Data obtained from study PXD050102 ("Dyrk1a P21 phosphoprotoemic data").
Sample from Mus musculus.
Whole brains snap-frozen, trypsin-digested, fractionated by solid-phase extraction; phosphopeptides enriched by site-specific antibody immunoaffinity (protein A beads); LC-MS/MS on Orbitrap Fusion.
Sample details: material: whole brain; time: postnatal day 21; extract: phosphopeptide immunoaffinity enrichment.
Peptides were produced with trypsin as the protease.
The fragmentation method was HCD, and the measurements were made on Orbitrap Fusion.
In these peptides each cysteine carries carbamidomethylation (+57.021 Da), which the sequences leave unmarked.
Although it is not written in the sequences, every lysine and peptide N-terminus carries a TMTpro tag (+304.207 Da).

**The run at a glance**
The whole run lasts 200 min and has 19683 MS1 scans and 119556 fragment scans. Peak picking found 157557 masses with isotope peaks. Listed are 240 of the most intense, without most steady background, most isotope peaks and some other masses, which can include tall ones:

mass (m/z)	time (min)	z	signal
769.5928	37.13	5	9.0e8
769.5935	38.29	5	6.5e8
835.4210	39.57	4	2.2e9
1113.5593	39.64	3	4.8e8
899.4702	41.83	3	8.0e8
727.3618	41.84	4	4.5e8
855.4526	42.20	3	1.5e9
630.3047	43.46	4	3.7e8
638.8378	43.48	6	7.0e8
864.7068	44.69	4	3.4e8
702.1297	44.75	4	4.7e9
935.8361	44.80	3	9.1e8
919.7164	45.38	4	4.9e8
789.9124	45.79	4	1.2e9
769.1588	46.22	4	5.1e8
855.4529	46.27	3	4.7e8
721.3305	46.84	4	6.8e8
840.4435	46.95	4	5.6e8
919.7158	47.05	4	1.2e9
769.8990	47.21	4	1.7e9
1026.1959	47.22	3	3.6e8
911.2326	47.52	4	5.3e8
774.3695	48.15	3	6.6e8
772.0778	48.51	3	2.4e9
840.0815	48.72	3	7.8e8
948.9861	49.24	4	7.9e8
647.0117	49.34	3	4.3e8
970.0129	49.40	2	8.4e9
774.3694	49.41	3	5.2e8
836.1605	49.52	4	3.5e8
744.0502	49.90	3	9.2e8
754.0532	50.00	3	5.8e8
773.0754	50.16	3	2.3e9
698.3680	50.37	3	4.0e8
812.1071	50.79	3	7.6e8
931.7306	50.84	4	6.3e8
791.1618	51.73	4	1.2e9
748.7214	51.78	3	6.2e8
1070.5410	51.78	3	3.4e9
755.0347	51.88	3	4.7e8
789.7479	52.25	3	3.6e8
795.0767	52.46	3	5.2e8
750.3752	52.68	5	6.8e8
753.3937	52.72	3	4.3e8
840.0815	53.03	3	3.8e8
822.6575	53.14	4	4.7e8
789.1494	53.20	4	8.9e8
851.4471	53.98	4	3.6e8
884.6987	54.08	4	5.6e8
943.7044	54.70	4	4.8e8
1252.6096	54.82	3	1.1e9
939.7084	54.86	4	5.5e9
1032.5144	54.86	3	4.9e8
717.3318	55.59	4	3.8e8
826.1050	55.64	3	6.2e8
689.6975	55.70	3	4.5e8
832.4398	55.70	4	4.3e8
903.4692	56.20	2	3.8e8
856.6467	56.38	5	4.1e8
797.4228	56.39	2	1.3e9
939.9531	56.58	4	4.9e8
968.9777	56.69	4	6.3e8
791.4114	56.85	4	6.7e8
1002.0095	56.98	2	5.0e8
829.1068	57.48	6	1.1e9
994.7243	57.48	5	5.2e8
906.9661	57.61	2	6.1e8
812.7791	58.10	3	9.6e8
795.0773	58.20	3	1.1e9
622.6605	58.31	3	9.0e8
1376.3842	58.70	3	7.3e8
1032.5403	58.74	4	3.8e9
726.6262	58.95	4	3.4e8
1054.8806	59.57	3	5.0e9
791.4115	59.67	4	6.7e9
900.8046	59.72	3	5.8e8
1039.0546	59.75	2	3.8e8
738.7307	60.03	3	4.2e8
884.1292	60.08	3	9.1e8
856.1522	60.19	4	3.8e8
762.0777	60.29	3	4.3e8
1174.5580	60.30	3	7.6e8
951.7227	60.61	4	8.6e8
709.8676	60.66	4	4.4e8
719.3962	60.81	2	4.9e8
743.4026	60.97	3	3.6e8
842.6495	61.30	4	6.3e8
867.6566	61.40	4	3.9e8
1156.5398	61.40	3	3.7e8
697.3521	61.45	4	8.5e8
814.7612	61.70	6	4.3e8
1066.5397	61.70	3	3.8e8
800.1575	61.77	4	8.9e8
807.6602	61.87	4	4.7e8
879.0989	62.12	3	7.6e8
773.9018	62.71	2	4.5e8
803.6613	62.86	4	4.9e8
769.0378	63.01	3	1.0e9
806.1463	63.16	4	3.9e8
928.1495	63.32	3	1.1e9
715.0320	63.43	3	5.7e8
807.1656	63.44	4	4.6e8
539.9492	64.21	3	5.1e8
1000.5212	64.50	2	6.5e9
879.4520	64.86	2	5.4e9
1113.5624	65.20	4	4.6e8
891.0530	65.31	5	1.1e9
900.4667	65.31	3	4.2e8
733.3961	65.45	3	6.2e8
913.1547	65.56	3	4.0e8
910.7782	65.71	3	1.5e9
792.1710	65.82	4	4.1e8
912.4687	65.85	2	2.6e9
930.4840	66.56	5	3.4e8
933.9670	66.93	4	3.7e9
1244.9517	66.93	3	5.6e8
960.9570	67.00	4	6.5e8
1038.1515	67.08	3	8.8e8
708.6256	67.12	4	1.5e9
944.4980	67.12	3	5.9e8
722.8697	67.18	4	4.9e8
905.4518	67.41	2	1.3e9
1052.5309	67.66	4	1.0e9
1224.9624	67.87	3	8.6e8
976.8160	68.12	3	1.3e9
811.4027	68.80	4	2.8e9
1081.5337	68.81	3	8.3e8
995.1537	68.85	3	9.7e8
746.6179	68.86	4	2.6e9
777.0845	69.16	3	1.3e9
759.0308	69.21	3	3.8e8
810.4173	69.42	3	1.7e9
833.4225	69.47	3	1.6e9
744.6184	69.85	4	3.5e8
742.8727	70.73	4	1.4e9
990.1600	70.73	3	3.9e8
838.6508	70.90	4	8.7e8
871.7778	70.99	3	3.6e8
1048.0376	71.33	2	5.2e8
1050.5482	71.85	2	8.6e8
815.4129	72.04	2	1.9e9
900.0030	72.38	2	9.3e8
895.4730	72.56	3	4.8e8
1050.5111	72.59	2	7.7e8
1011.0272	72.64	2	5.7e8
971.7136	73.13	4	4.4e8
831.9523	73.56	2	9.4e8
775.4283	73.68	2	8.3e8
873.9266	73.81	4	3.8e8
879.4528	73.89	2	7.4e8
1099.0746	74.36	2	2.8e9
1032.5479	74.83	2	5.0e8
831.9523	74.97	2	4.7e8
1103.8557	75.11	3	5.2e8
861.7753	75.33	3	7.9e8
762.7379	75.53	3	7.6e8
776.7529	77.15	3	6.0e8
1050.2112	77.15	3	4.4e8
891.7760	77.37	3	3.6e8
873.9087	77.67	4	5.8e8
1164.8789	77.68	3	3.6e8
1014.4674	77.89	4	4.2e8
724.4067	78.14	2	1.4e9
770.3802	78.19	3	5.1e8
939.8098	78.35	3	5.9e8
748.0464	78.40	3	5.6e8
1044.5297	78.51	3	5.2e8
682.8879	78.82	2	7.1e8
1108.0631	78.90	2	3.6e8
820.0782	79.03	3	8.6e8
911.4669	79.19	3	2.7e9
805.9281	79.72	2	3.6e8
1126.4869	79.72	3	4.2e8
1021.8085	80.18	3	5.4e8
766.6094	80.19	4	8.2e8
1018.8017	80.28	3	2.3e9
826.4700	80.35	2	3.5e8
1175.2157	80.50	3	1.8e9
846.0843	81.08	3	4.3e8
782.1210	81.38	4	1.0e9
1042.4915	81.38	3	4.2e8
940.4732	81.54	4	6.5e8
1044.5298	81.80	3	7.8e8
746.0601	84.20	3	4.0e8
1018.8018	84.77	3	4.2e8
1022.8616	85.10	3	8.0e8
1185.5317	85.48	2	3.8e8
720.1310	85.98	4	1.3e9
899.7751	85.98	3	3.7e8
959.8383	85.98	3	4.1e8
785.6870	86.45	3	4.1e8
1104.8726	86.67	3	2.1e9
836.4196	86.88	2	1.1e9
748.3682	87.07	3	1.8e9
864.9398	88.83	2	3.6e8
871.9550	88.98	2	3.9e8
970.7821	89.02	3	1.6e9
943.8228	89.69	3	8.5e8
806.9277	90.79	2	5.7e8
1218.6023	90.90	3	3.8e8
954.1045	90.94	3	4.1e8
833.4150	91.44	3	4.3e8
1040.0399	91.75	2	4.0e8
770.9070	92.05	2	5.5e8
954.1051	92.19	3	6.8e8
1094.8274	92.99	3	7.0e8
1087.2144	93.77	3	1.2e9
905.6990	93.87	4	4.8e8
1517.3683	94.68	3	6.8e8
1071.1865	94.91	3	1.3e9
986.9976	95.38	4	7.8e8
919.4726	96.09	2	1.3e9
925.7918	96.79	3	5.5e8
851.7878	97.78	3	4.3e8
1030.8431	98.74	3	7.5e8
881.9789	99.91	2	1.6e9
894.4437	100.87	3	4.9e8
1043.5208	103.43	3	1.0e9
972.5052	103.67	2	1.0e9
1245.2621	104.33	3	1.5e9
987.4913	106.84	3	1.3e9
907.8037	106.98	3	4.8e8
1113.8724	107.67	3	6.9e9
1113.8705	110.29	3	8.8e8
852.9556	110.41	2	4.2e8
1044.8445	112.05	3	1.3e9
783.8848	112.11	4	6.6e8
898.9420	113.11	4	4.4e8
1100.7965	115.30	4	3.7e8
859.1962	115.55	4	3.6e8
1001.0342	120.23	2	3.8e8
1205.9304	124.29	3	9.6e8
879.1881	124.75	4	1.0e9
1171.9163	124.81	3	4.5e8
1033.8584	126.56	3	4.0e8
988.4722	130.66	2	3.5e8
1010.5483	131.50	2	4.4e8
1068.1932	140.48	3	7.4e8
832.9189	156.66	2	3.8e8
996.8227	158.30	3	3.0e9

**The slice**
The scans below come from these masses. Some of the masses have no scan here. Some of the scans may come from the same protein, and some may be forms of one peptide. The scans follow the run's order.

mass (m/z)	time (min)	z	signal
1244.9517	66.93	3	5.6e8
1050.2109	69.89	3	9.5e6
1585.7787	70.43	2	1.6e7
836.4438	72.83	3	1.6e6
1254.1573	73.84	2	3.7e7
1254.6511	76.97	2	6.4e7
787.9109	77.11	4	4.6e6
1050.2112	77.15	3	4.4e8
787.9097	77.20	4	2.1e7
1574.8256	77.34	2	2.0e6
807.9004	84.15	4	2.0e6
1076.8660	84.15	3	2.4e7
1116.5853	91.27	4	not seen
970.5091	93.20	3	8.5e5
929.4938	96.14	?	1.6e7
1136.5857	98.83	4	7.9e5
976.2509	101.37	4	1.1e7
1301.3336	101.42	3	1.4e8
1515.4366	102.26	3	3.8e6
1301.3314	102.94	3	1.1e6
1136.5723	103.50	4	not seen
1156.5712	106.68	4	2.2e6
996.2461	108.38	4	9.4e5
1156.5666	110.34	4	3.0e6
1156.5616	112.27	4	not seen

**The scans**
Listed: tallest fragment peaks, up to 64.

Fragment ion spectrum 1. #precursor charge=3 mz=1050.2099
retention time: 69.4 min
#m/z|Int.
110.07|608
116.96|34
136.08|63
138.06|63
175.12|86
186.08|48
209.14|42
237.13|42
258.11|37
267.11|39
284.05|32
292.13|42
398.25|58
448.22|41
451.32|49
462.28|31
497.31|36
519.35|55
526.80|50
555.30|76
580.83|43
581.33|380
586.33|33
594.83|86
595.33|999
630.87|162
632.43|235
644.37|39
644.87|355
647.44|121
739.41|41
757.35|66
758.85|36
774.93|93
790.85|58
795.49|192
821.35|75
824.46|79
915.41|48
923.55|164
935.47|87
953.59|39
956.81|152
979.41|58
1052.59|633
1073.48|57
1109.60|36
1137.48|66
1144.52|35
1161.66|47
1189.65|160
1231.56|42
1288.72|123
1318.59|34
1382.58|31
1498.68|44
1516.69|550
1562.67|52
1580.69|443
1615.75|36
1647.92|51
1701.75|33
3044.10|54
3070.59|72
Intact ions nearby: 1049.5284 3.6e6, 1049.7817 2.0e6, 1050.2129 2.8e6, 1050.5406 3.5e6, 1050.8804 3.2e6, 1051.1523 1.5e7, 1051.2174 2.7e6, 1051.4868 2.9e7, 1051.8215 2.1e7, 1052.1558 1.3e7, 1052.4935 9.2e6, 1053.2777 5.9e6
Potential peptides:
- EKSPPDQSAVPNT(+79.97)PPST(+79.97)PVK (0.70)
- EKSPPDQSAVPNT(+79.97)PPS(+79.97)TPVK (0.20)
Same sequence; the site is what is uncertain.
Source protein: Alpha-adducin (Add1, Q9QYC0)
Peak identities under the best match:
mz,ion
451.32,y1
555.30,y7++
647.44,y3
739.41,b8++
774.93,b9++
824.46,b10++
953.59,b3
1109.60,y7
1647.92,b10

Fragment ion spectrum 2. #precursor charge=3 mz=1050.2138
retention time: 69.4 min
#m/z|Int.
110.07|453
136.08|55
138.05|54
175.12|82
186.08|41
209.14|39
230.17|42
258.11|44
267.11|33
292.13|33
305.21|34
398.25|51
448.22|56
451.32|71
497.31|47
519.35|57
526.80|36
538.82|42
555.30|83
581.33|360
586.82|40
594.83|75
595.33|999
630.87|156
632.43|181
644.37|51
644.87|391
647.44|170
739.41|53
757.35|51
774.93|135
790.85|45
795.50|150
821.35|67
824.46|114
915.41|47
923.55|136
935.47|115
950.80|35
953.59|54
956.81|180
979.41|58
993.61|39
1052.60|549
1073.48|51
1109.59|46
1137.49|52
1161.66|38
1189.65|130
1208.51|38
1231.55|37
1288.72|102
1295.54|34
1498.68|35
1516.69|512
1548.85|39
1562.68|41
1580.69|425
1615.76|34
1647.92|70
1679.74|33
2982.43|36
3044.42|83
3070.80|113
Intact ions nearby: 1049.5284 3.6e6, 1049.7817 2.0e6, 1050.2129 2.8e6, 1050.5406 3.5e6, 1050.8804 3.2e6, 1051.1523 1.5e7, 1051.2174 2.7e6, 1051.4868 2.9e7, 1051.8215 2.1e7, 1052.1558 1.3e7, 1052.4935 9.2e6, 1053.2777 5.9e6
Potential peptides:
- EKSPPDQSAVPNT(+79.97)PPST(+79.97)PVK (0.70)
- EKSPPDQSAVPNT(+79.97)PPS(+79.97)TPVK (0.20)
Same sequence; the site is what is uncertain.
Source protein: Alpha-adducin (Add1, Q9QYC0)
Peak identities under the best match:
mz,ion
305.21,intact tag
451.32,y1
555.30,y7++
647.44,y3
739.41,b8++
774.93,b9++
824.46,b10++
953.59,b3
1109.59,y7
1548.85,b9
1647.92,b10

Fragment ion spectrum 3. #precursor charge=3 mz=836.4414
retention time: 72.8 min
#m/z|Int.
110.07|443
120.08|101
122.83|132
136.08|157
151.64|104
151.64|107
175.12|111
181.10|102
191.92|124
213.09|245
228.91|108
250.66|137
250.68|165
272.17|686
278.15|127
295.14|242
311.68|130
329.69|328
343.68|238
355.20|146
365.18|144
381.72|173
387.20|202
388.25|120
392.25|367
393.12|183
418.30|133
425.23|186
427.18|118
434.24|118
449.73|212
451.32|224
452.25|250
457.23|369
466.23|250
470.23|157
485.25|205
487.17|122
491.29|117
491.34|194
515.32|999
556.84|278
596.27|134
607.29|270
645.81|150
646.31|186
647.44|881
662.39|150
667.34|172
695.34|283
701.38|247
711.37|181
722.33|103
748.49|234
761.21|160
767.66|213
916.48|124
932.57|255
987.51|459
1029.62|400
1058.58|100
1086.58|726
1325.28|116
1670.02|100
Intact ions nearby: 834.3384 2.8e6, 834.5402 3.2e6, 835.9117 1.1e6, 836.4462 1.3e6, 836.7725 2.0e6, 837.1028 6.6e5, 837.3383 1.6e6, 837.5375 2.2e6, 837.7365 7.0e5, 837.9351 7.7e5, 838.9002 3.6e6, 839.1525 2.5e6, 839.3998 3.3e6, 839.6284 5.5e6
Potential peptides:
- SPPDQSAVPNT(+79.97)PPSTPVK (0.99)
Source protein: Alpha-adducin (Add1, Q9QYC0)
Peak identities:
mz,ion
355.20,int. SAVP
392.25,b1
393.12,int. PNT(+79.97)
451.32,y1
515.32,y7++
556.84,y8-H3PO4++
596.27,int. PPDQSA
647.44,y3
662.39,y10-H3PO4++
701.38,b4
711.37,y10++
748.49,y4
916.48,b6
932.57,y6
987.51,b7
1029.62,y7
1058.58,a8
1086.58,b8

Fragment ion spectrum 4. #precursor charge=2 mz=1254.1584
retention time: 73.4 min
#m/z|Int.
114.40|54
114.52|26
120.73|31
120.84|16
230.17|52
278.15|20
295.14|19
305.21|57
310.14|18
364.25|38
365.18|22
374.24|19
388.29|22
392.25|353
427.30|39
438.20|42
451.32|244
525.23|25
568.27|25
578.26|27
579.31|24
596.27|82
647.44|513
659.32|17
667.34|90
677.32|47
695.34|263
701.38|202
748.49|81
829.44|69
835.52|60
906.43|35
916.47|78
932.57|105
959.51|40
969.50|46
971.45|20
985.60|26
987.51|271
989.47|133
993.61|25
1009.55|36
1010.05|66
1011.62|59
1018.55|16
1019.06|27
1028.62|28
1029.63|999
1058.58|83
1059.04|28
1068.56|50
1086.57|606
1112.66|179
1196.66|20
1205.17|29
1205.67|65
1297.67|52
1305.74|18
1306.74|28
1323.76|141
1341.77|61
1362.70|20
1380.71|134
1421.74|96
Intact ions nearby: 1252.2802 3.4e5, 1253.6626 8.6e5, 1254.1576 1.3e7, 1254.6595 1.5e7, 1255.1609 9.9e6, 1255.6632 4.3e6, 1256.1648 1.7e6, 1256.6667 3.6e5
Same neutral mass as scan 3, at another charge. Recurring here: that scan's b6, b7, b8, y1, y3, y4, y6 and y7.
Potential peptides:
- SPPDQSAVPNT(+79.97)PPSTPVK (0.99)
Source protein: Alpha-adducin (Add1, Q9QYC0)
Peak identities:
mz,ion
305.21,intact tag
310.14,int. PPD
364.25,a1
392.25,b1
438.20,int. PPDQ
451.32,y1
525.23,int. PPDQS
579.31,int. PPSTPV
596.27,int. PPDQSA
647.44,y3
701.38,b4
748.49,y4
829.44,b5
835.52,y5
916.47,b6
932.57,y6
959.51,a7
969.50,b7-H2O
987.51,b7
1009.55,y17-H3PO4++
1010.05,y17-H3PO4++ 13C
1011.62,y7-H2O
1029.63,y7
1058.58,a8
1068.56,b8-H2O
1086.57,b8
1112.66,y8-H3PO4
1205.17,parent-H3PO4++
1205.67,parent-H3PO4++ 13C
1297.67,b10
1323.76,y10-H3PO4
1380.71,b11-H3PO4
1421.74,y10

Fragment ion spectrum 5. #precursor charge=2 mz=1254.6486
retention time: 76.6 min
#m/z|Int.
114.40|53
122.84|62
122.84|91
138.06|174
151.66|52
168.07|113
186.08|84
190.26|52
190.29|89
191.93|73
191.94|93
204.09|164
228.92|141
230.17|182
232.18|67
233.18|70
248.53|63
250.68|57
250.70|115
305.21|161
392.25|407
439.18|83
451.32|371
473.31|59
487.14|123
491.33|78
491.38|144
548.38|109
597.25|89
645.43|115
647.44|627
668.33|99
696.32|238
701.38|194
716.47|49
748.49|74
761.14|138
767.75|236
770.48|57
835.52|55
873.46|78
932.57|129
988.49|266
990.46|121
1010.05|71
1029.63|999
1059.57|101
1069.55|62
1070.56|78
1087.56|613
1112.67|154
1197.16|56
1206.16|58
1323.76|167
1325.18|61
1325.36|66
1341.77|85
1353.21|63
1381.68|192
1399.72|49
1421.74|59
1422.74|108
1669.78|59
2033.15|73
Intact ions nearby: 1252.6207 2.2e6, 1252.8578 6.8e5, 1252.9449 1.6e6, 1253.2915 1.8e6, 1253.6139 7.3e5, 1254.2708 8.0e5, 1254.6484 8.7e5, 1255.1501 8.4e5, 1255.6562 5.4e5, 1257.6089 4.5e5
Potential peptides:
- SPPDQSAVPNT(+79.97)PPSTPVK selected as M+1 (0.70)
- SPPDQ(+0.98)S(+79.97)AVPNTPPSTPVK (0.30)
Source protein: Alpha-adducin (Add1, Q9QYC0)
Peak identities under the best match:
mz,ion
305.21,intact tag
392.25,b1
451.32,y1
647.44,y3
701.38,b4
748.49,y4
835.52,y5
932.57,y6
1029.63,y7
1069.55,b8-NH3
1070.56,b8-NH3 13C
1112.67,y8-H3PO4
1323.76,y10-H3PO4
1421.74,y10
1422.74,y10 13C

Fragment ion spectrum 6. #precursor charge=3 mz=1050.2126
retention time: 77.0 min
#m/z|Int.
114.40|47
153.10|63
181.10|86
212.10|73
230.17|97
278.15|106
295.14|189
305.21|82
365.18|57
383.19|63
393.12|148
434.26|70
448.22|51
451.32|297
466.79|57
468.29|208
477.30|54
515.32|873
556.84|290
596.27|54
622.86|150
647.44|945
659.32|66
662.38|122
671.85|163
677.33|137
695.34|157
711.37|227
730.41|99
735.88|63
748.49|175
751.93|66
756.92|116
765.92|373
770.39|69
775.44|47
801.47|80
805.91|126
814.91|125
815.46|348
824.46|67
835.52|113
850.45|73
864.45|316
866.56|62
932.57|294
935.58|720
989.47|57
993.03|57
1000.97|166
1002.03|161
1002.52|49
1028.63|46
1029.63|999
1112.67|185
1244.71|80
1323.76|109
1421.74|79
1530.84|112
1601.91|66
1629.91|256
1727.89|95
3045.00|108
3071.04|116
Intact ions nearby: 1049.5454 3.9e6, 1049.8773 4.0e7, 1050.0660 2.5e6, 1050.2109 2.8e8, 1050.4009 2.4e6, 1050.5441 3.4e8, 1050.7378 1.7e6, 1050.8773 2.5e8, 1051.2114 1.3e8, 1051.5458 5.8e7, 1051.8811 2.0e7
Compared with scan 3, this peptide measures about 641.31 Da heavier. Shared peaks include scan 3's y1, y3, y4, y6, y7, y7++ and y10++. Moved by the same mass: scan 3's b8 to 1727.89 (b10 here).
Potential peptides:
- EKS(+79.97)PPDQSAVPNT(+79.97)PPSTPVK (0.99)
Source protein: Alpha-adducin (Add1, Q9QYC0)
Peak identities:
mz,ion
212.10,int. PN
305.21,intact tag
383.19,int. PPST
393.12,int. PNT(+79.97)
434.26,b1
451.32,y1
466.79,y6++
468.29,b3-H3PO4++
515.32,y7++
556.84,y8-H3PO4++
596.27,int. PPDQSA
622.86,b6-H3PO4++
647.44,y3
662.38,y10-H3PO4++
671.85,b6++
711.37,y10++
730.41,b8-H3PO4++
735.88,b7++
748.49,y4
765.92,b9-H3PO4++
770.39,b8-H2O++
805.91,b9-H2O++
814.91,b9++
815.46,b10-H3PO4++
835.52,y5
864.45,b10++
866.56,b2
932.57,y6
935.58,b3-H3PO4
1029.63,y7
1112.67,y8-H3PO4
1244.71,b6-H3PO4
1323.76,y10-H3PO4
1421.74,y10
1530.84,b9-H3PO4
1629.91,b10-H3PO4
1727.89,b10

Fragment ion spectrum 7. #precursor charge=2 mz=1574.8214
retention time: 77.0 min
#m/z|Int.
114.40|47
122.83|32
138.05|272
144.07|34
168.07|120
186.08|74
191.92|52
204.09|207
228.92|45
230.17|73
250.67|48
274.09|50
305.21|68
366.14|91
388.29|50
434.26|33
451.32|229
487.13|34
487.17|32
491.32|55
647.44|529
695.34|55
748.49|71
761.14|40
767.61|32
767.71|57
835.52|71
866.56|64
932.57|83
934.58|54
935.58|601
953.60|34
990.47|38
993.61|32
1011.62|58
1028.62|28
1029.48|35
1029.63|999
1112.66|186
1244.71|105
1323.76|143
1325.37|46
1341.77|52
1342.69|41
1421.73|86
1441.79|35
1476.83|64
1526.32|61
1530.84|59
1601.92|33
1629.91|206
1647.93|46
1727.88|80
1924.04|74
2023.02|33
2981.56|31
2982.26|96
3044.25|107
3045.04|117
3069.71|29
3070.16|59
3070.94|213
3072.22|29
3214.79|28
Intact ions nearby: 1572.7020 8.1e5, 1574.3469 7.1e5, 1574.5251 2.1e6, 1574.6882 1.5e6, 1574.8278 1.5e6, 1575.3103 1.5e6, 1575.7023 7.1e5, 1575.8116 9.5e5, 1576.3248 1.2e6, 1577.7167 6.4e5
Same neutral mass as scan 6, in a different charge state and at about the same time. The peaks in common include scan 6's b10, y1, y3, y4, y5, y6, y7 and y10.
Potential peptides:
- EKS(+79.97)PPDQSAVPNT(+79.97)PPSTPVK (0.95)
- EKSPPDQS(+79.97)AVPNT(+79.97)PPSTPVK (0.05)
Same sequence; the site is what is uncertain.
Source protein: Alpha-adducin (Add1, Q9QYC0)
Peak identities under the best match:
mz,ion
305.21,intact tag
434.26,b1
451.32,y1
647.44,y3
748.49,y4
835.52,y5
866.56,b2
932.57,y6
935.58,b3-H3PO4
1011.62,y7-H2O
1029.63,y7
1112.66,y8-H3PO4
1244.71,b6-H3PO4
1323.76,y10-H3PO4
1342.69,b6
1421.73,y10
1530.84,b9-H3PO4
1629.91,b10-H3PO4
1727.88,b10

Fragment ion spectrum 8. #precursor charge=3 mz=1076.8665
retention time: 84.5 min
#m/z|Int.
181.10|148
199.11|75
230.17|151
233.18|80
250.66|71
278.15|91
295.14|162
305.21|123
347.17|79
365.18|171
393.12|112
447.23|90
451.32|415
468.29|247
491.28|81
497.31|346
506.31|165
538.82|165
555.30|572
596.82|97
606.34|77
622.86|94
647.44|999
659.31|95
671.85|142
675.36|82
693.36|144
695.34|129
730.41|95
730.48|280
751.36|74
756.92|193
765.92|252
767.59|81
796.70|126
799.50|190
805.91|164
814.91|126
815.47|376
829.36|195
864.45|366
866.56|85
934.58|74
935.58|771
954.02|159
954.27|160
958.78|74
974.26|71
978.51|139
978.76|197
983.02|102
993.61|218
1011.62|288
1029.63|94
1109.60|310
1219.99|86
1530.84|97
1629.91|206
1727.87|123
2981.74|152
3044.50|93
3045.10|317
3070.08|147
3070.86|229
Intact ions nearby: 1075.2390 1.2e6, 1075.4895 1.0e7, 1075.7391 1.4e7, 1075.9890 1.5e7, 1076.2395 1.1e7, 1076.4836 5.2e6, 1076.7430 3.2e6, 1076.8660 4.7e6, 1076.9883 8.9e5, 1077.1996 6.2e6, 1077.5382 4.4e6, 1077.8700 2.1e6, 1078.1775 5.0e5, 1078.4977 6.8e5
Against scan 7, this peptide measures about 79.95 Da heavier. Recurring here: scan 7's b2, b10, y1 and y3. Moved by the same mass: that scan's y7 to 1109.60.
Potential peptides:
- EKS(+79.97)PPDQSAVPNT(+79.97)PPST(+79.97)PVK (0.95)
- EKS(+79.97)PPDQSAVPNT(+79.97)PPS(+79.97)TPVK (0.05)
Same sequence; the site is what is uncertain.
Source protein: Alpha-adducin (Add1, Q9QYC0)
Peak identities under the best match:
mz,ion
305.21,intact tag
393.12,int. PNT(+79.97)
451.32,y1
468.29,b3-H3PO4++
506.31,y7-H3PO4++
555.30,y7++
596.82,y8-H3PO4++
622.86,b6-H3PO4++
647.44,y3
671.85,b6++
730.41,b8-H3PO4++
730.48,y4-H3PO4
751.36,y10++
765.92,b9-H3PO4++
805.91,b9-H2O++
814.91,b9++
815.47,b10-H3PO4++
864.45,b10++
866.56,b2
935.58,b3-H3PO4
1011.62,y7-H3PO4
1109.60,y7
1530.84,b9-H3PO4
1629.91,b10-H3PO4
1727.87,b10

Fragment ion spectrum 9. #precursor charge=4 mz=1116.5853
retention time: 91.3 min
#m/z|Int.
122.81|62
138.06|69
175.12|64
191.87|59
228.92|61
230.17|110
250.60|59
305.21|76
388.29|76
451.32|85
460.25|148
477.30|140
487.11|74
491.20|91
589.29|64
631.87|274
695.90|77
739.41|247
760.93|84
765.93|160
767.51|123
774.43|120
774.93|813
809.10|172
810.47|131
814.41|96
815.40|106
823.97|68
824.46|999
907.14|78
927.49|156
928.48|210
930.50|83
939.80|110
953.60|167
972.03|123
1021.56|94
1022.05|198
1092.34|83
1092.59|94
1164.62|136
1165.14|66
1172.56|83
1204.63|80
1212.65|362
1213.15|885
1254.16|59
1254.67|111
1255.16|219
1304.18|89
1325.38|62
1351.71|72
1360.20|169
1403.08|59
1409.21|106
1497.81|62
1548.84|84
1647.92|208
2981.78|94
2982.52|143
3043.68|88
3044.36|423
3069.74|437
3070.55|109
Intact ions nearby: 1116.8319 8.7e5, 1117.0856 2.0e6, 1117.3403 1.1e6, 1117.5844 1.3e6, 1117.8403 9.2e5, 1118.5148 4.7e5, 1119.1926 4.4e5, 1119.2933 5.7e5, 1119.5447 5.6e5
Potential peptides:
- EKSPPDQSAVPNT(+79.97)PPSTPVKLEEDLPQEPTSR (0.85)
Source protein: Alpha-adducin (Add1, Q9QYC0)
Peak identities:
mz,ion
175.12,y1
305.21,intact tag
460.25,y4
477.30,b3++
589.29,y5
631.87,b6++
695.90,b7++
739.41,b8++
765.93,b9-H2O++
774.93,b9++
814.41,y7
824.46,b10++
927.49,y8
953.60,b3
1021.56,y15++
1212.65,y19++
1213.15,y19++ 13C
1254.16,y20-H3PO4++
1254.67,y20-H3PO4++ 13C
1255.16,y20-H3PO4++ 13C2
1548.84,b9
1647.92,b10

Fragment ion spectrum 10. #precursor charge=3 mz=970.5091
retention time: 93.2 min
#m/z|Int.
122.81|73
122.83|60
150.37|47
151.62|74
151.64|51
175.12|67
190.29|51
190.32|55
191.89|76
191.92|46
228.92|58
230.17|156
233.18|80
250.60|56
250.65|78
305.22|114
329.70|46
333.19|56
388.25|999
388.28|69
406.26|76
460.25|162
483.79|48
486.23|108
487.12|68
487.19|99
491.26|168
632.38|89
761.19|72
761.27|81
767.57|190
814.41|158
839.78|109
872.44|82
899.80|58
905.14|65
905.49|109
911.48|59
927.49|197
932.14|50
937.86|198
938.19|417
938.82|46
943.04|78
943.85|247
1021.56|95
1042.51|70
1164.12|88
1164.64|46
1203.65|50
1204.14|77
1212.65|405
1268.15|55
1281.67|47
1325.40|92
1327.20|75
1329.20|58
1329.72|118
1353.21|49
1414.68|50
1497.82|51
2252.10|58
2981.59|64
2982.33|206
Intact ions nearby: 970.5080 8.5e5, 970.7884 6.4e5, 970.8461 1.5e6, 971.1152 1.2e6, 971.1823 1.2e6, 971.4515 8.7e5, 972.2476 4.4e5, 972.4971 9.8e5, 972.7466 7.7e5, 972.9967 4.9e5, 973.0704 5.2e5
Compared with scan 9, the neutral mass is about 1553.81 Da lighter. Recurring here: scan 9's y1, y4, y7, y8, y15++ and y19++.
Potential peptides:
- T(+79.97)PPSTPVKLEEDLPQEPTSR (0.65)
- TPPST(+79.97)PVKLEEDLPQEPTSR (0.15)
- TPPS(+79.97)TPVKLEEDLPQEPTSR (0.05)
Same sequence; the site is what is uncertain.
Source protein: Alpha-adducin (Add1, Q9QYC0)
Peak identities under the best match:
mz,ion
175.12,y1
305.22,intact tag
460.25,y4
486.23,b1
814.41,y7
927.49,y8
937.86,parent-H3PO4+++
938.19,parent-H3PO4+++ 13C
943.04,b12-H3PO4++
1021.56,y15++
1042.51,y9
1164.12,y18++
1203.65,y19-H2O++
1204.14,y19-NH3++
1212.65,y19++

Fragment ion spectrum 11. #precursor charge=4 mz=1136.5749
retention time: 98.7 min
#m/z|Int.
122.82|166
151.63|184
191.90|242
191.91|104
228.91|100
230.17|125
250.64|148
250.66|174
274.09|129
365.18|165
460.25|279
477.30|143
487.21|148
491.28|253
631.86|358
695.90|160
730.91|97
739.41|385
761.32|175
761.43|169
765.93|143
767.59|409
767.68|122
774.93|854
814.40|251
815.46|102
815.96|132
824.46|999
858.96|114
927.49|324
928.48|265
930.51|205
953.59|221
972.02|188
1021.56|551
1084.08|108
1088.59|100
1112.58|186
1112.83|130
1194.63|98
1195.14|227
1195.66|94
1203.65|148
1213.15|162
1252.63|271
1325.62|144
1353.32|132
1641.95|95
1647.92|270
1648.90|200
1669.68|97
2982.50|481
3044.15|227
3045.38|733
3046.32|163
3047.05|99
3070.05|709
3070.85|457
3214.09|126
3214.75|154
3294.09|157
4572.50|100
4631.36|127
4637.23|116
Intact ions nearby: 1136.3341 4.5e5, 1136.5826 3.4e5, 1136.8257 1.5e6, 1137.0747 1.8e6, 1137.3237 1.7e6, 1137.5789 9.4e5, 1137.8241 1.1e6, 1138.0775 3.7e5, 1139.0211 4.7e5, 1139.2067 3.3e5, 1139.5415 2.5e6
Compared with scan 9, this peptide measures about 79.96 Da heavier. Recurring here: that scan's b8++, b9++, b10, b10++, y4, y7, y8 and y15++. Moved by the same mass, divided by the ion's charge: scan 9's y19++ to 1252.63.
Potential peptides:
- EKSPPDQSAVPNT(+79.97)PPST(+79.97)PVKLEEDLPQEPTSR (0.65)
- EKSPPDQSAVPNT(+79.97)PPS(+79.97)TPVKLEEDLPQEPTSR (0.20)
Same sequence; the site is what is uncertain.
Source protein: Alpha-adducin (Add1, Q9QYC0)
Peak identities under the best match:
mz,ion
460.25,y4
477.30,b3++
487.21,int. LEED
631.86,b6++
695.90,b7++
730.91,b8-NH3++
739.41,b8++
765.93,b9-H2O++
774.93,b9++
814.40,y7
815.46,b10-H2O++
815.96,b10-H2O++ 13C
824.46,b10++
927.49,y8
953.59,b3
1021.56,y15++
1203.65,y19-H3PO4++
1252.63,y19++
1647.92,b10

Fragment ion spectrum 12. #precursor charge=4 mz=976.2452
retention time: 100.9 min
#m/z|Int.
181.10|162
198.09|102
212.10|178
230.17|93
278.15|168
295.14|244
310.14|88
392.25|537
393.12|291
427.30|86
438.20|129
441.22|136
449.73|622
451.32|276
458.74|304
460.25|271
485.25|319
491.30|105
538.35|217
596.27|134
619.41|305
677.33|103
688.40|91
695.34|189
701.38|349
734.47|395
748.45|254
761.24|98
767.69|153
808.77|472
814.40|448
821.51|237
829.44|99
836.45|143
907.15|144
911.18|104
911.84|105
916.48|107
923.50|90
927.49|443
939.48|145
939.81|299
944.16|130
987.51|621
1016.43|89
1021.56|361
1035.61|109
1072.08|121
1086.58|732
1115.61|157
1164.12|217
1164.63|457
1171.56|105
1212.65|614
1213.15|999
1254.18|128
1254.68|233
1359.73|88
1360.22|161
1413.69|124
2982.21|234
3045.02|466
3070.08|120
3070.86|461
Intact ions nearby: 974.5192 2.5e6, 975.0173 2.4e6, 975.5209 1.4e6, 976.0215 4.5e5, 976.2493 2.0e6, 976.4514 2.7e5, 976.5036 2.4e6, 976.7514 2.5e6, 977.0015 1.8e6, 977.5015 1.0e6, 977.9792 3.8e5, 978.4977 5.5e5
Compared with scan 9, the neutral mass is about 561.36 Da lighter. The peaks in common include scan 9's y4, y7, y8, y15++ and y19++. Moved by the same mass: scan 9's b3 to 392.25 (b1 here), b10 to 1086.58 (b8 here).
Potential peptides:
- SPPDQSAVPNT(+79.97)PPSTPVKLEEDLPQEPTSR (0.99)
Source protein: Alpha-adducin (Add1, Q9QYC0)
Peak identities:
mz,ion
310.14,int. PPD
392.25,b1
393.12,int. PNT(+79.97)
438.20,int. PPDQ
460.25,y4
596.27,int. PPDQSA
701.38,b4
808.77,y19+++
814.40,y7
829.44,b5
916.48,b6
923.50,y13++
927.49,y8
939.48,y22+++
939.81,y22+++ 13C
987.51,b7
1021.56,y15++
1072.08,y16++
1086.58,b8
1115.61,y17++
1164.12,y18++
1164.63,y18++ 13C
1171.56,y10
1212.65,y19++
1213.15,y19++ 13C
1254.18,y20-H3PO4++
1254.68,y20-H3PO4++ 13C
1359.73,y22-H3PO4++
1360.22,y22-H3PO4++ 13C
1413.69,y12

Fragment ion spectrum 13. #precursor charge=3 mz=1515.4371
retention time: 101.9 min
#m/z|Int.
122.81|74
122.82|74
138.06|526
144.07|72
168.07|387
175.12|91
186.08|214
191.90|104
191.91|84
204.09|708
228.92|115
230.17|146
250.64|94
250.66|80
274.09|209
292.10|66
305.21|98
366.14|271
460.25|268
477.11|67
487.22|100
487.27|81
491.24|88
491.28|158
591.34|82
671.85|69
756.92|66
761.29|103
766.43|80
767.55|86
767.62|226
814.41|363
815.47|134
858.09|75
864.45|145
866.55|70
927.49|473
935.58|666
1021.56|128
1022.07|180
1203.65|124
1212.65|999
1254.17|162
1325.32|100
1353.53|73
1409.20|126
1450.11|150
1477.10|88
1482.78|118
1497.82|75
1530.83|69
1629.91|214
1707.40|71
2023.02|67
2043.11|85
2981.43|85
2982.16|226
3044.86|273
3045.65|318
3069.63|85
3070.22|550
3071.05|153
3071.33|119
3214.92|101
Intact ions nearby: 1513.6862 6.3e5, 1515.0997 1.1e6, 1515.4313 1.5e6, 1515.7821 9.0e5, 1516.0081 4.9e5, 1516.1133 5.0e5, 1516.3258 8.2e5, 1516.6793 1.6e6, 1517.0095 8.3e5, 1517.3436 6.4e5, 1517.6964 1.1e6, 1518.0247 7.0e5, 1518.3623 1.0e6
Against scan 9, the neutral mass is about 80.98 Da heavier. Recurring here: scan 9's y1, y4, y7, y8, y15++ and y19++.
Potential peptides:
- EKS(+79.97)PPDQSAVPN(+0.98)T(+79.97)PPSTPVKLEEDLPQEPTSR (0.85)
Source protein: Alpha-adducin (Add1, Q9QYC0)
Peak identities:
mz,ion
175.12,y1
305.21,intact tag
460.25,y4
671.85,b6++
814.41,y7
815.47,b10-H3PO4++
864.45,b10++
866.55,b2
927.49,y8
935.58,b3-H3PO4
1021.56,y15++
1022.07,y15++ 13C
1203.65,y19-H2O++
1212.65,y19++
1254.17,y20-H3PO4++
1409.20,y22++
1482.78,parent-H3PO4+++
1530.83,b9-H3PO4
1629.91,b10-H3PO4
2023.02,b13-H3PO4

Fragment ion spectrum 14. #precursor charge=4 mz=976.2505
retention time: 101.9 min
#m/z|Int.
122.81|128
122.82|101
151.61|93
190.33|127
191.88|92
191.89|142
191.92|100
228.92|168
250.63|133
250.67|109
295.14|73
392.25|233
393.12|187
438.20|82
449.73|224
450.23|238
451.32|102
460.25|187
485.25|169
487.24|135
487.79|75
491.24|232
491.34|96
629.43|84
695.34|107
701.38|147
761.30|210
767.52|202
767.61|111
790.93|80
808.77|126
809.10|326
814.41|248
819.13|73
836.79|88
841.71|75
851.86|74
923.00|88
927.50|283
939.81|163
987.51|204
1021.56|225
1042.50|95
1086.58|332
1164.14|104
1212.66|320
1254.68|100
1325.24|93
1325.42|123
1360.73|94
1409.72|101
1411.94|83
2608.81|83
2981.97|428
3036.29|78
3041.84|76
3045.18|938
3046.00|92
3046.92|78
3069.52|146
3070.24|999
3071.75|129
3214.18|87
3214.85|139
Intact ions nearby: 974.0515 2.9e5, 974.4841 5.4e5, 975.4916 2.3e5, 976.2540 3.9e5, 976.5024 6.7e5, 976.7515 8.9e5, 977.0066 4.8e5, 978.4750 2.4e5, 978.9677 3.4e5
Same precursor as scan 12. The peaks in common include that scan's b8, y4, y7, y8, y15++, y18++, y19++ and y19+++.
Potential peptides:
- SPPDQSAVPNT(+79.97)PPSTPVKLEEDLPQEPTSR (0.80)
- SPPDQS(+79.97)AVPNTPPSTPVKLEEDLPQEPTSR (0.05)
Same sequence; the site is what is uncertain.
Source protein: Alpha-adducin (Add1, Q9QYC0)
Peak identities under the best match:
mz,ion
392.25,b1
393.12,int. PNT(+79.97)
438.20,int. PPDQ
460.25,y4
629.43,int. PVK
701.38,b4
808.77,y19+++
809.10,y19+++ 13C
814.41,y7
927.50,y8
987.51,b7
1021.56,y15++
1042.50,y9
1086.58,b8
1164.14,y18++
1212.66,y19++

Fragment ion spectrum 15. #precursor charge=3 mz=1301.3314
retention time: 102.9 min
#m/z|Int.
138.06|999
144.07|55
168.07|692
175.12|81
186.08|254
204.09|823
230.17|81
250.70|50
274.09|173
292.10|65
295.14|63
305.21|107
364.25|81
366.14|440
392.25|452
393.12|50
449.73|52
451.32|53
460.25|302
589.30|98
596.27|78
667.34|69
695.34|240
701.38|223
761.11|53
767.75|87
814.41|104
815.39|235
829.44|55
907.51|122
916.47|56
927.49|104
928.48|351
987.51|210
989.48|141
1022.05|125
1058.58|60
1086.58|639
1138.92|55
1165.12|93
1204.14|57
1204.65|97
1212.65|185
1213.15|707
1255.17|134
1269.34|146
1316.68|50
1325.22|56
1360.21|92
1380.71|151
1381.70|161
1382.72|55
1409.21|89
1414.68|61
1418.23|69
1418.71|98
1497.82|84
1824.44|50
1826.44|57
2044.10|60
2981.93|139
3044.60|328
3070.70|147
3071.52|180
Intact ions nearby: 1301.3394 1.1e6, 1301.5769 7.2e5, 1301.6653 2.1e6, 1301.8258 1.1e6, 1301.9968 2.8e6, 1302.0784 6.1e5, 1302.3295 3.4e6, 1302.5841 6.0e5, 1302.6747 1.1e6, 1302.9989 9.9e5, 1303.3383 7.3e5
Same neutral mass as scan 12, at another charge, but 2 min later. Recurring here: scan 12's b5, b6, b7, b8, y4, y7, y8 and y19++.
Potential peptides:
- SPPDQSAVPNT(+79.97)PPSTPVKLEEDLPQEPTSR (0.85)
Source protein: Alpha-adducin (Add1, Q9QYC0)
Peak identities:
mz,ion
175.12,y1
305.21,intact tag
364.25,a1
392.25,b1
393.12,int. PNT(+79.97)
460.25,y4
589.30,y5
596.27,int. PPDQSA
701.38,b4
814.41,y7
829.44,b5
916.47,b6
927.49,y8
987.51,b7
1058.58,a8
1086.58,b8
1204.14,y19-NH3++
1204.65,y19-NH3++ 13C
1212.65,y19++
1380.71,b11-H3PO4
1381.70,b11-H3PO4 13C

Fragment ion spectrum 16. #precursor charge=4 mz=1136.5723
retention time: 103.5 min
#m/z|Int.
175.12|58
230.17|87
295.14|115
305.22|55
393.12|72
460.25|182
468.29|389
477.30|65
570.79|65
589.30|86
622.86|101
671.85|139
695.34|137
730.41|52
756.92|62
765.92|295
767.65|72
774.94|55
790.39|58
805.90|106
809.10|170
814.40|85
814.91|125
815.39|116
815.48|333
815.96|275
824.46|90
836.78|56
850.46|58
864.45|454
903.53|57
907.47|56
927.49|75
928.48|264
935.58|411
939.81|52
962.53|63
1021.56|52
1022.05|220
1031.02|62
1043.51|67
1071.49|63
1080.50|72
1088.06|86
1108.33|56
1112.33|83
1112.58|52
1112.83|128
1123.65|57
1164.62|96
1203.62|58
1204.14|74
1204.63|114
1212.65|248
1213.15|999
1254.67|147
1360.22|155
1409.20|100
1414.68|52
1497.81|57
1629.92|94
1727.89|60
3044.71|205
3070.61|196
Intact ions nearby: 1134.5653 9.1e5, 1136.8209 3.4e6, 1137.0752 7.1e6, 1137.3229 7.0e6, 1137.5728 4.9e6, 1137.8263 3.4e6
Relative to scan 9, this peptide measures about 79.95 Da heavier. The peaks in common include scan 9's y1, y4, y5, y7, y8, y15++ and y19++. Shifted by that mass, divided by the ion's charge: scan 9's b6++ to 671.85, b9++ to 814.91, b10 to 1727.89, b10++ to 864.45.
Potential peptides:
- EKS(+79.97)PPDQSAVPNT(+79.97)PPSTPVKLEEDLPQEPTSR (0.85)
Source protein: Alpha-adducin (Add1, Q9QYC0)
Peak identities:
mz,ion
175.12,y1
305.22,intact tag
393.12,int. PNT(+79.97)
460.25,y4
468.29,b3-H3PO4++
589.30,y5
622.86,b6-H3PO4++
671.85,b6++
730.41,b8-H3PO4++
765.92,b9-H3PO4++
805.90,b9-H2O++
814.40,y7
814.91,b9++
864.45,b10++
927.49,y8
935.58,b3-H3PO4
1021.56,y15++
1204.14,y19-NH3++
1212.65,y19++
1629.92,b10-H3PO4
1727.89,b10

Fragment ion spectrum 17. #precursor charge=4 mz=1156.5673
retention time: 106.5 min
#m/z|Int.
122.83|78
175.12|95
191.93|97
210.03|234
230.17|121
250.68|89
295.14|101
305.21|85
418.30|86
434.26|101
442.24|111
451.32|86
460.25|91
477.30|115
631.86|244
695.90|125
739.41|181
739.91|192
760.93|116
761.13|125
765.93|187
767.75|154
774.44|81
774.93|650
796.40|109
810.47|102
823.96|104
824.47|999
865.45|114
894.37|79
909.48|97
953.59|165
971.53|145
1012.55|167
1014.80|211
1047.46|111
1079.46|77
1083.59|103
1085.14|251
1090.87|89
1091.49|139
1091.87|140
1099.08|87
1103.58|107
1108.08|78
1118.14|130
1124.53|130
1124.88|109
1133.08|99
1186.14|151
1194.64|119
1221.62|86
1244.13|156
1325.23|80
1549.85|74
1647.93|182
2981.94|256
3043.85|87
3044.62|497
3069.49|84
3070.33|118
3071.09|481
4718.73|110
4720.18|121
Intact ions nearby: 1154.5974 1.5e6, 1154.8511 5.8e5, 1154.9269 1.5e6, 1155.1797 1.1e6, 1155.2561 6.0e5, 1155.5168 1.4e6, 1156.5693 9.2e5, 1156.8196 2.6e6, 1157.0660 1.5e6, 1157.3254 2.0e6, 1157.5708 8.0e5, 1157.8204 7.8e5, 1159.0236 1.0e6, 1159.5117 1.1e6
Potential peptides:
- EKSPPDQSAVPNT(+79.97)PPST(+79.97)PVKLEEDLPQEPTS(+79.97)R (0.30)
- EKSPPDQSAVPNT(+79.97)PPST(+79.97)PVKLEEDLPQEPT(+79.97)SR (0.30)
- EKSPPDQSAVPNT(+79.97)PPS(+79.97)TPVKLEEDLPQEPTS(+79.97)R (0.10)
- EKSPPDQSAVPNT(+79.97)PPS(+79.97)TPVKLEEDLPQEPT(+79.97)SR (0.10)
Same sequence; the site is what is uncertain.
Source protein: Alpha-adducin (Add1, Q9QYC0), if the peptide is right
Peak identities under the best match:
mz,ion
175.12,y1
305.21,intact tag
434.26,b1
442.24,y4-H3PO4
477.30,b3++
631.86,b6++
695.90,b7++
739.41,b8++
739.91,b8++ 13C
765.93,b9-H2O++
774.93,b9++
796.40,y7-H3PO4
824.47,b10++
894.37,y7
909.48,y8-H3PO4
953.59,b3
971.53,b13-H3PO4++
1012.55,y15-H3PO4++
1647.93,b10

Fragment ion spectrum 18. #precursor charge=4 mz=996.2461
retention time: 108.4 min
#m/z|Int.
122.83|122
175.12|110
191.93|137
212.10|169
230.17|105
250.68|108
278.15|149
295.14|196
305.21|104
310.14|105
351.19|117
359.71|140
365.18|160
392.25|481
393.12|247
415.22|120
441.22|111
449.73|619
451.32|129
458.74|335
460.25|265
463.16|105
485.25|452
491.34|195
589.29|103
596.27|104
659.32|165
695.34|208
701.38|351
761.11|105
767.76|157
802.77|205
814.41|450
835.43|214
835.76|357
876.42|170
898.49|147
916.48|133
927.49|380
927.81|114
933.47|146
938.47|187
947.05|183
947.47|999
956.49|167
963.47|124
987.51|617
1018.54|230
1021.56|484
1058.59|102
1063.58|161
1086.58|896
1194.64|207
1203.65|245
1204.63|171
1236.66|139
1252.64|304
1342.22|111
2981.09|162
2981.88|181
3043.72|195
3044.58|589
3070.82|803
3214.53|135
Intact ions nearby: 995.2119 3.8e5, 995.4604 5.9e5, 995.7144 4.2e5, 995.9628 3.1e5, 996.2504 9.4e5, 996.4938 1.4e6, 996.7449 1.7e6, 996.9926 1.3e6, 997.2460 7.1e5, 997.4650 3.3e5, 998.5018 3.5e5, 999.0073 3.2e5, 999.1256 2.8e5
Compared with scan 15, this peptide measures about 79.98 Da heavier. Shared peaks include scan 15's b6, b7, b8, y1, y4, y5, y7 and y8. Moved by the same mass, divided by the ion's charge: that scan's y19++ to 1252.64.
Potential peptides:
- SPPDQSAVPNT(+79.97)PPST(+79.97)PVKLEEDLPQEPTSR (0.60)
- SPPDQSAVPNT(+79.97)PPS(+79.97)TPVKLEEDLPQEPTSR (0.30)
Same sequence; the site is what is uncertain.
Source protein: Alpha-adducin (Add1, Q9QYC0)
Peak identities under the best match:
mz,ion
175.12,y1
305.21,intact tag
310.14,int. PPD
392.25,b1
393.12,int. PNT(+79.97)
460.25,y4
463.16,int. T(+79.97)PPS
589.29,y5
596.27,int. PPDQSA
701.38,b4
814.41,y7
835.43,y19+++
835.76,y19+++ 13C
916.48,b6
927.49,y8
987.51,b7
1021.56,y15++
1058.59,a8
1086.58,b8
1203.65,y19-H3PO4++
1252.64,y19++

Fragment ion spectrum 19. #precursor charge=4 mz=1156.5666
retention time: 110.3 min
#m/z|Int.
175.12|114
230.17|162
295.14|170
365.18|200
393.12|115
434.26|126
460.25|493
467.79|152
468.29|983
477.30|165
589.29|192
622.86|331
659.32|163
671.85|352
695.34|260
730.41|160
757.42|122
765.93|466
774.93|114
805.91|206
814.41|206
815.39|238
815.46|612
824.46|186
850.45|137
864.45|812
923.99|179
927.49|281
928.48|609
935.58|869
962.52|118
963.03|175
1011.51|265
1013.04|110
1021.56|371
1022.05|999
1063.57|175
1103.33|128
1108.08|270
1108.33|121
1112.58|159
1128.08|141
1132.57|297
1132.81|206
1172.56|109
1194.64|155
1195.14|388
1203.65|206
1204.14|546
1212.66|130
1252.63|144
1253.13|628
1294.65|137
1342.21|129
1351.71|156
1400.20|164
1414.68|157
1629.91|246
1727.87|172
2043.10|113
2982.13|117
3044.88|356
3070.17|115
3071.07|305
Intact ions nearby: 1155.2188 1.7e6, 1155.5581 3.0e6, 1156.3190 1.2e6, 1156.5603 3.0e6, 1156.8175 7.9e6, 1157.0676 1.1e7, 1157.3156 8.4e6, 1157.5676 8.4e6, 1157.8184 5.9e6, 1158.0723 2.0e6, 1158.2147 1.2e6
Compared with scan 16, this peptide measures about 79.98 Da heavier. The peaks in common include scan 16's b6++, b10++, y1, y4, y5, y7, y8 and y15++. Moved by the same mass, divided by the ion's charge: that scan's y19++ to 1252.63.
Potential peptides:
- EKS(+79.97)PPDQSAVPNT(+79.97)PPST(+79.97)PVKLEEDLPQEPTSR (0.65)
- EKS(+79.97)PPDQSAVPNT(+79.97)PPS(+79.97)TPVKLEEDLPQEPTSR (0.20)
Same sequence; the site is what is uncertain.
Source protein: Alpha-adducin (Add1, Q9QYC0)
Peak identities under the best match:
mz,ion
175.12,y1
393.12,int. PNT(+79.97)
434.26,b1
460.25,y4
468.29,b3-H3PO4++
589.29,y5
622.86,b6-H3PO4++
671.85,b6++
730.41,b8-H3PO4++
765.93,b9-H3PO4++
805.91,b9-H2O++
814.41,y7
815.46,b10-H3PO4++
864.45,b10++
927.49,y8
935.58,b3-H3PO4
1011.51,b13-H3PO4++
1013.04,y15-NH3++
1021.56,y15++
1203.65,y19-H3PO4++
1252.63,y19++
1629.91,b10-H3PO4

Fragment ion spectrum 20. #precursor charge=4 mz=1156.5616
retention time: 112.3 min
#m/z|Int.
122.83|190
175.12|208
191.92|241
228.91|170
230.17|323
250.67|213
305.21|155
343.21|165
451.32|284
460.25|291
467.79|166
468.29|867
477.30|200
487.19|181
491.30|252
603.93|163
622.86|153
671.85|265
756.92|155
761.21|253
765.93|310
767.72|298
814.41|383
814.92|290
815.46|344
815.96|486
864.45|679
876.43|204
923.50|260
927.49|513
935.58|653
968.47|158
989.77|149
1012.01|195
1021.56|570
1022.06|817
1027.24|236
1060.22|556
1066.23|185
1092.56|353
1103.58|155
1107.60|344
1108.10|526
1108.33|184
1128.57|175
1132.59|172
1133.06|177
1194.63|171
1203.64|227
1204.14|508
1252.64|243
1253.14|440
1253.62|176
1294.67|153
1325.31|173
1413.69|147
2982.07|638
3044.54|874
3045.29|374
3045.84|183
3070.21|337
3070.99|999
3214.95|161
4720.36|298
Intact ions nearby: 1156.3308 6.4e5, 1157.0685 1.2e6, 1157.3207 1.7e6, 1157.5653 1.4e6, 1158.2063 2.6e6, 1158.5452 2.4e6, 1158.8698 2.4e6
Against scan 16, this peptide measures about 79.96 Da heavier. Recurring here: that scan's b6++, b9++, b10++, y1, y4, y7, y8 and y15++. Moved by the same mass, divided by the ion's charge: scan 16's y19++ to 1252.64.
Potential peptides:
- EKS(+79.97)PPDQSAVPNT(+79.97)PPST(+79.97)PVKLEEDLPQEPTSR (0.65)
- EKS(+79.97)PPDQSAVPNT(+79.97)PPS(+79.97)TPVKLEEDLPQEPTSR (0.25)
Same sequence; the site is what is uncertain.
Source protein: Alpha-adducin (Add1, Q9QYC0)
Peak identities under the best match:
mz,ion
175.12,y1
305.21,intact tag
460.25,y4
468.29,b3-H3PO4++
622.86,b6-H3PO4++
671.85,b6++
765.93,b9-H3PO4++
814.41,y7
814.92,b9++
815.46,b10-H3PO4++
815.96,b10-H3PO4++ 13C
864.45,b10++
923.50,y13++
927.49,y8
935.58,b3-H3PO4
1021.56,y15++
1022.06,y15++ 13C
1203.64,y19-H3PO4++
1204.14,y19-H3PO4++ 13C
1252.64,y19++
1253.14,y19++ 13C
1413.69,y12

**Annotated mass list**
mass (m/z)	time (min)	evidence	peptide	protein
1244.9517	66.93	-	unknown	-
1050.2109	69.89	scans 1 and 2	EKSPPDQSAVPNT(+79.97)PPST(+79.97)PVK (site uncertain)	Add1
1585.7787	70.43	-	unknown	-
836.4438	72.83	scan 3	SPPDQSAVPNT(+79.97)PPSTPVK	Add1
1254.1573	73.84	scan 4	SPPDQSAVPNT(+79.97)PPSTPVK	Add1
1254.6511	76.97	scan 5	SPPDQSAVPNT(+79.97)PPSTPVK selected as M+1 (modification uncertain)	Add1
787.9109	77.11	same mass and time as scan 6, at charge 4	EKS(+79.97)PPDQSAVPNT(+79.97)PPSTPVK	Add1
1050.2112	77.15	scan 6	EKS(+79.97)PPDQSAVPNT(+79.97)PPSTPVK	Add1
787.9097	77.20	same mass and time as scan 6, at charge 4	EKS(+79.97)PPDQSAVPNT(+79.97)PPSTPVK	Add1
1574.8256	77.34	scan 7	EKS(+79.97)PPDQSAVPNT(+79.97)PPSTPVK (site uncertain)	Add1
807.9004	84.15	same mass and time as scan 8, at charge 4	EKS(+79.97)PPDQSAVPNT(+79.97)PPST(+79.97)PVK (site uncertain)	Add1
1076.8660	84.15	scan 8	EKS(+79.97)PPDQSAVPNT(+79.97)PPST(+79.97)PVK (site uncertain)	Add1
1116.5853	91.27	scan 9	EKSPPDQSAVPNT(+79.97)PPSTPVKLEEDLPQEPTSR	Add1
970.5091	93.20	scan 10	T(+79.97)PPSTPVKLEEDLPQEPTSR (site uncertain)	Add1
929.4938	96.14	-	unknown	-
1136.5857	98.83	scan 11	EKSPPDQSAVPNT(+79.97)PPST(+79.97)PVKLEEDLPQEPTSR (site uncertain)	Add1
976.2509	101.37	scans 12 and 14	SPPDQSAVPNT(+79.97)PPSTPVKLEEDLPQEPTSR	Add1
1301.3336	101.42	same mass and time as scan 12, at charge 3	SPPDQSAVPNT(+79.97)PPSTPVKLEEDLPQEPTSR	Add1
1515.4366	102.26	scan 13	EKS(+79.97)PPDQSAVPN(+0.98)T(+79.97)PPSTPVKLEEDLPQEPTSR	Add1
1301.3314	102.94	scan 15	SPPDQSAVPNT(+79.97)PPSTPVKLEEDLPQEPTSR	Add1
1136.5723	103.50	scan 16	EKS(+79.97)PPDQSAVPNT(+79.97)PPSTPVKLEEDLPQEPTSR	Add1
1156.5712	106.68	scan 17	EKSPPDQSAVPNT(+79.97)PPST(+79.97)PVKLEEDLPQEPTS(+79.97)R (only a guess)	Add1, if the peptide is right
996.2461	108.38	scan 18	SPPDQSAVPNT(+79.97)PPST(+79.97)PVKLEEDLPQEPTSR (site uncertain)	Add1
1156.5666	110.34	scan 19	EKS(+79.97)PPDQSAVPNT(+79.97)PPST(+79.97)PVKLEEDLPQEPTSR (site uncertain)	Add1
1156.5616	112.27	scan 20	EKS(+79.97)PPDQSAVPNT(+79.97)PPST(+79.97)PVKLEEDLPQEPTSR (site uncertain)	Add1

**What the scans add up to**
- Scans 1, 2, 3, 4, 5, 6, 7, 8, 9, 10, 11, 12, 13, 14, 15, 16, 18, 19 and 20: 5 peptides of Alpha-adducin (Add1, Q9QYC0). These scans cover residues 598-629 of its 735 residues. Scan 17 may belong here too.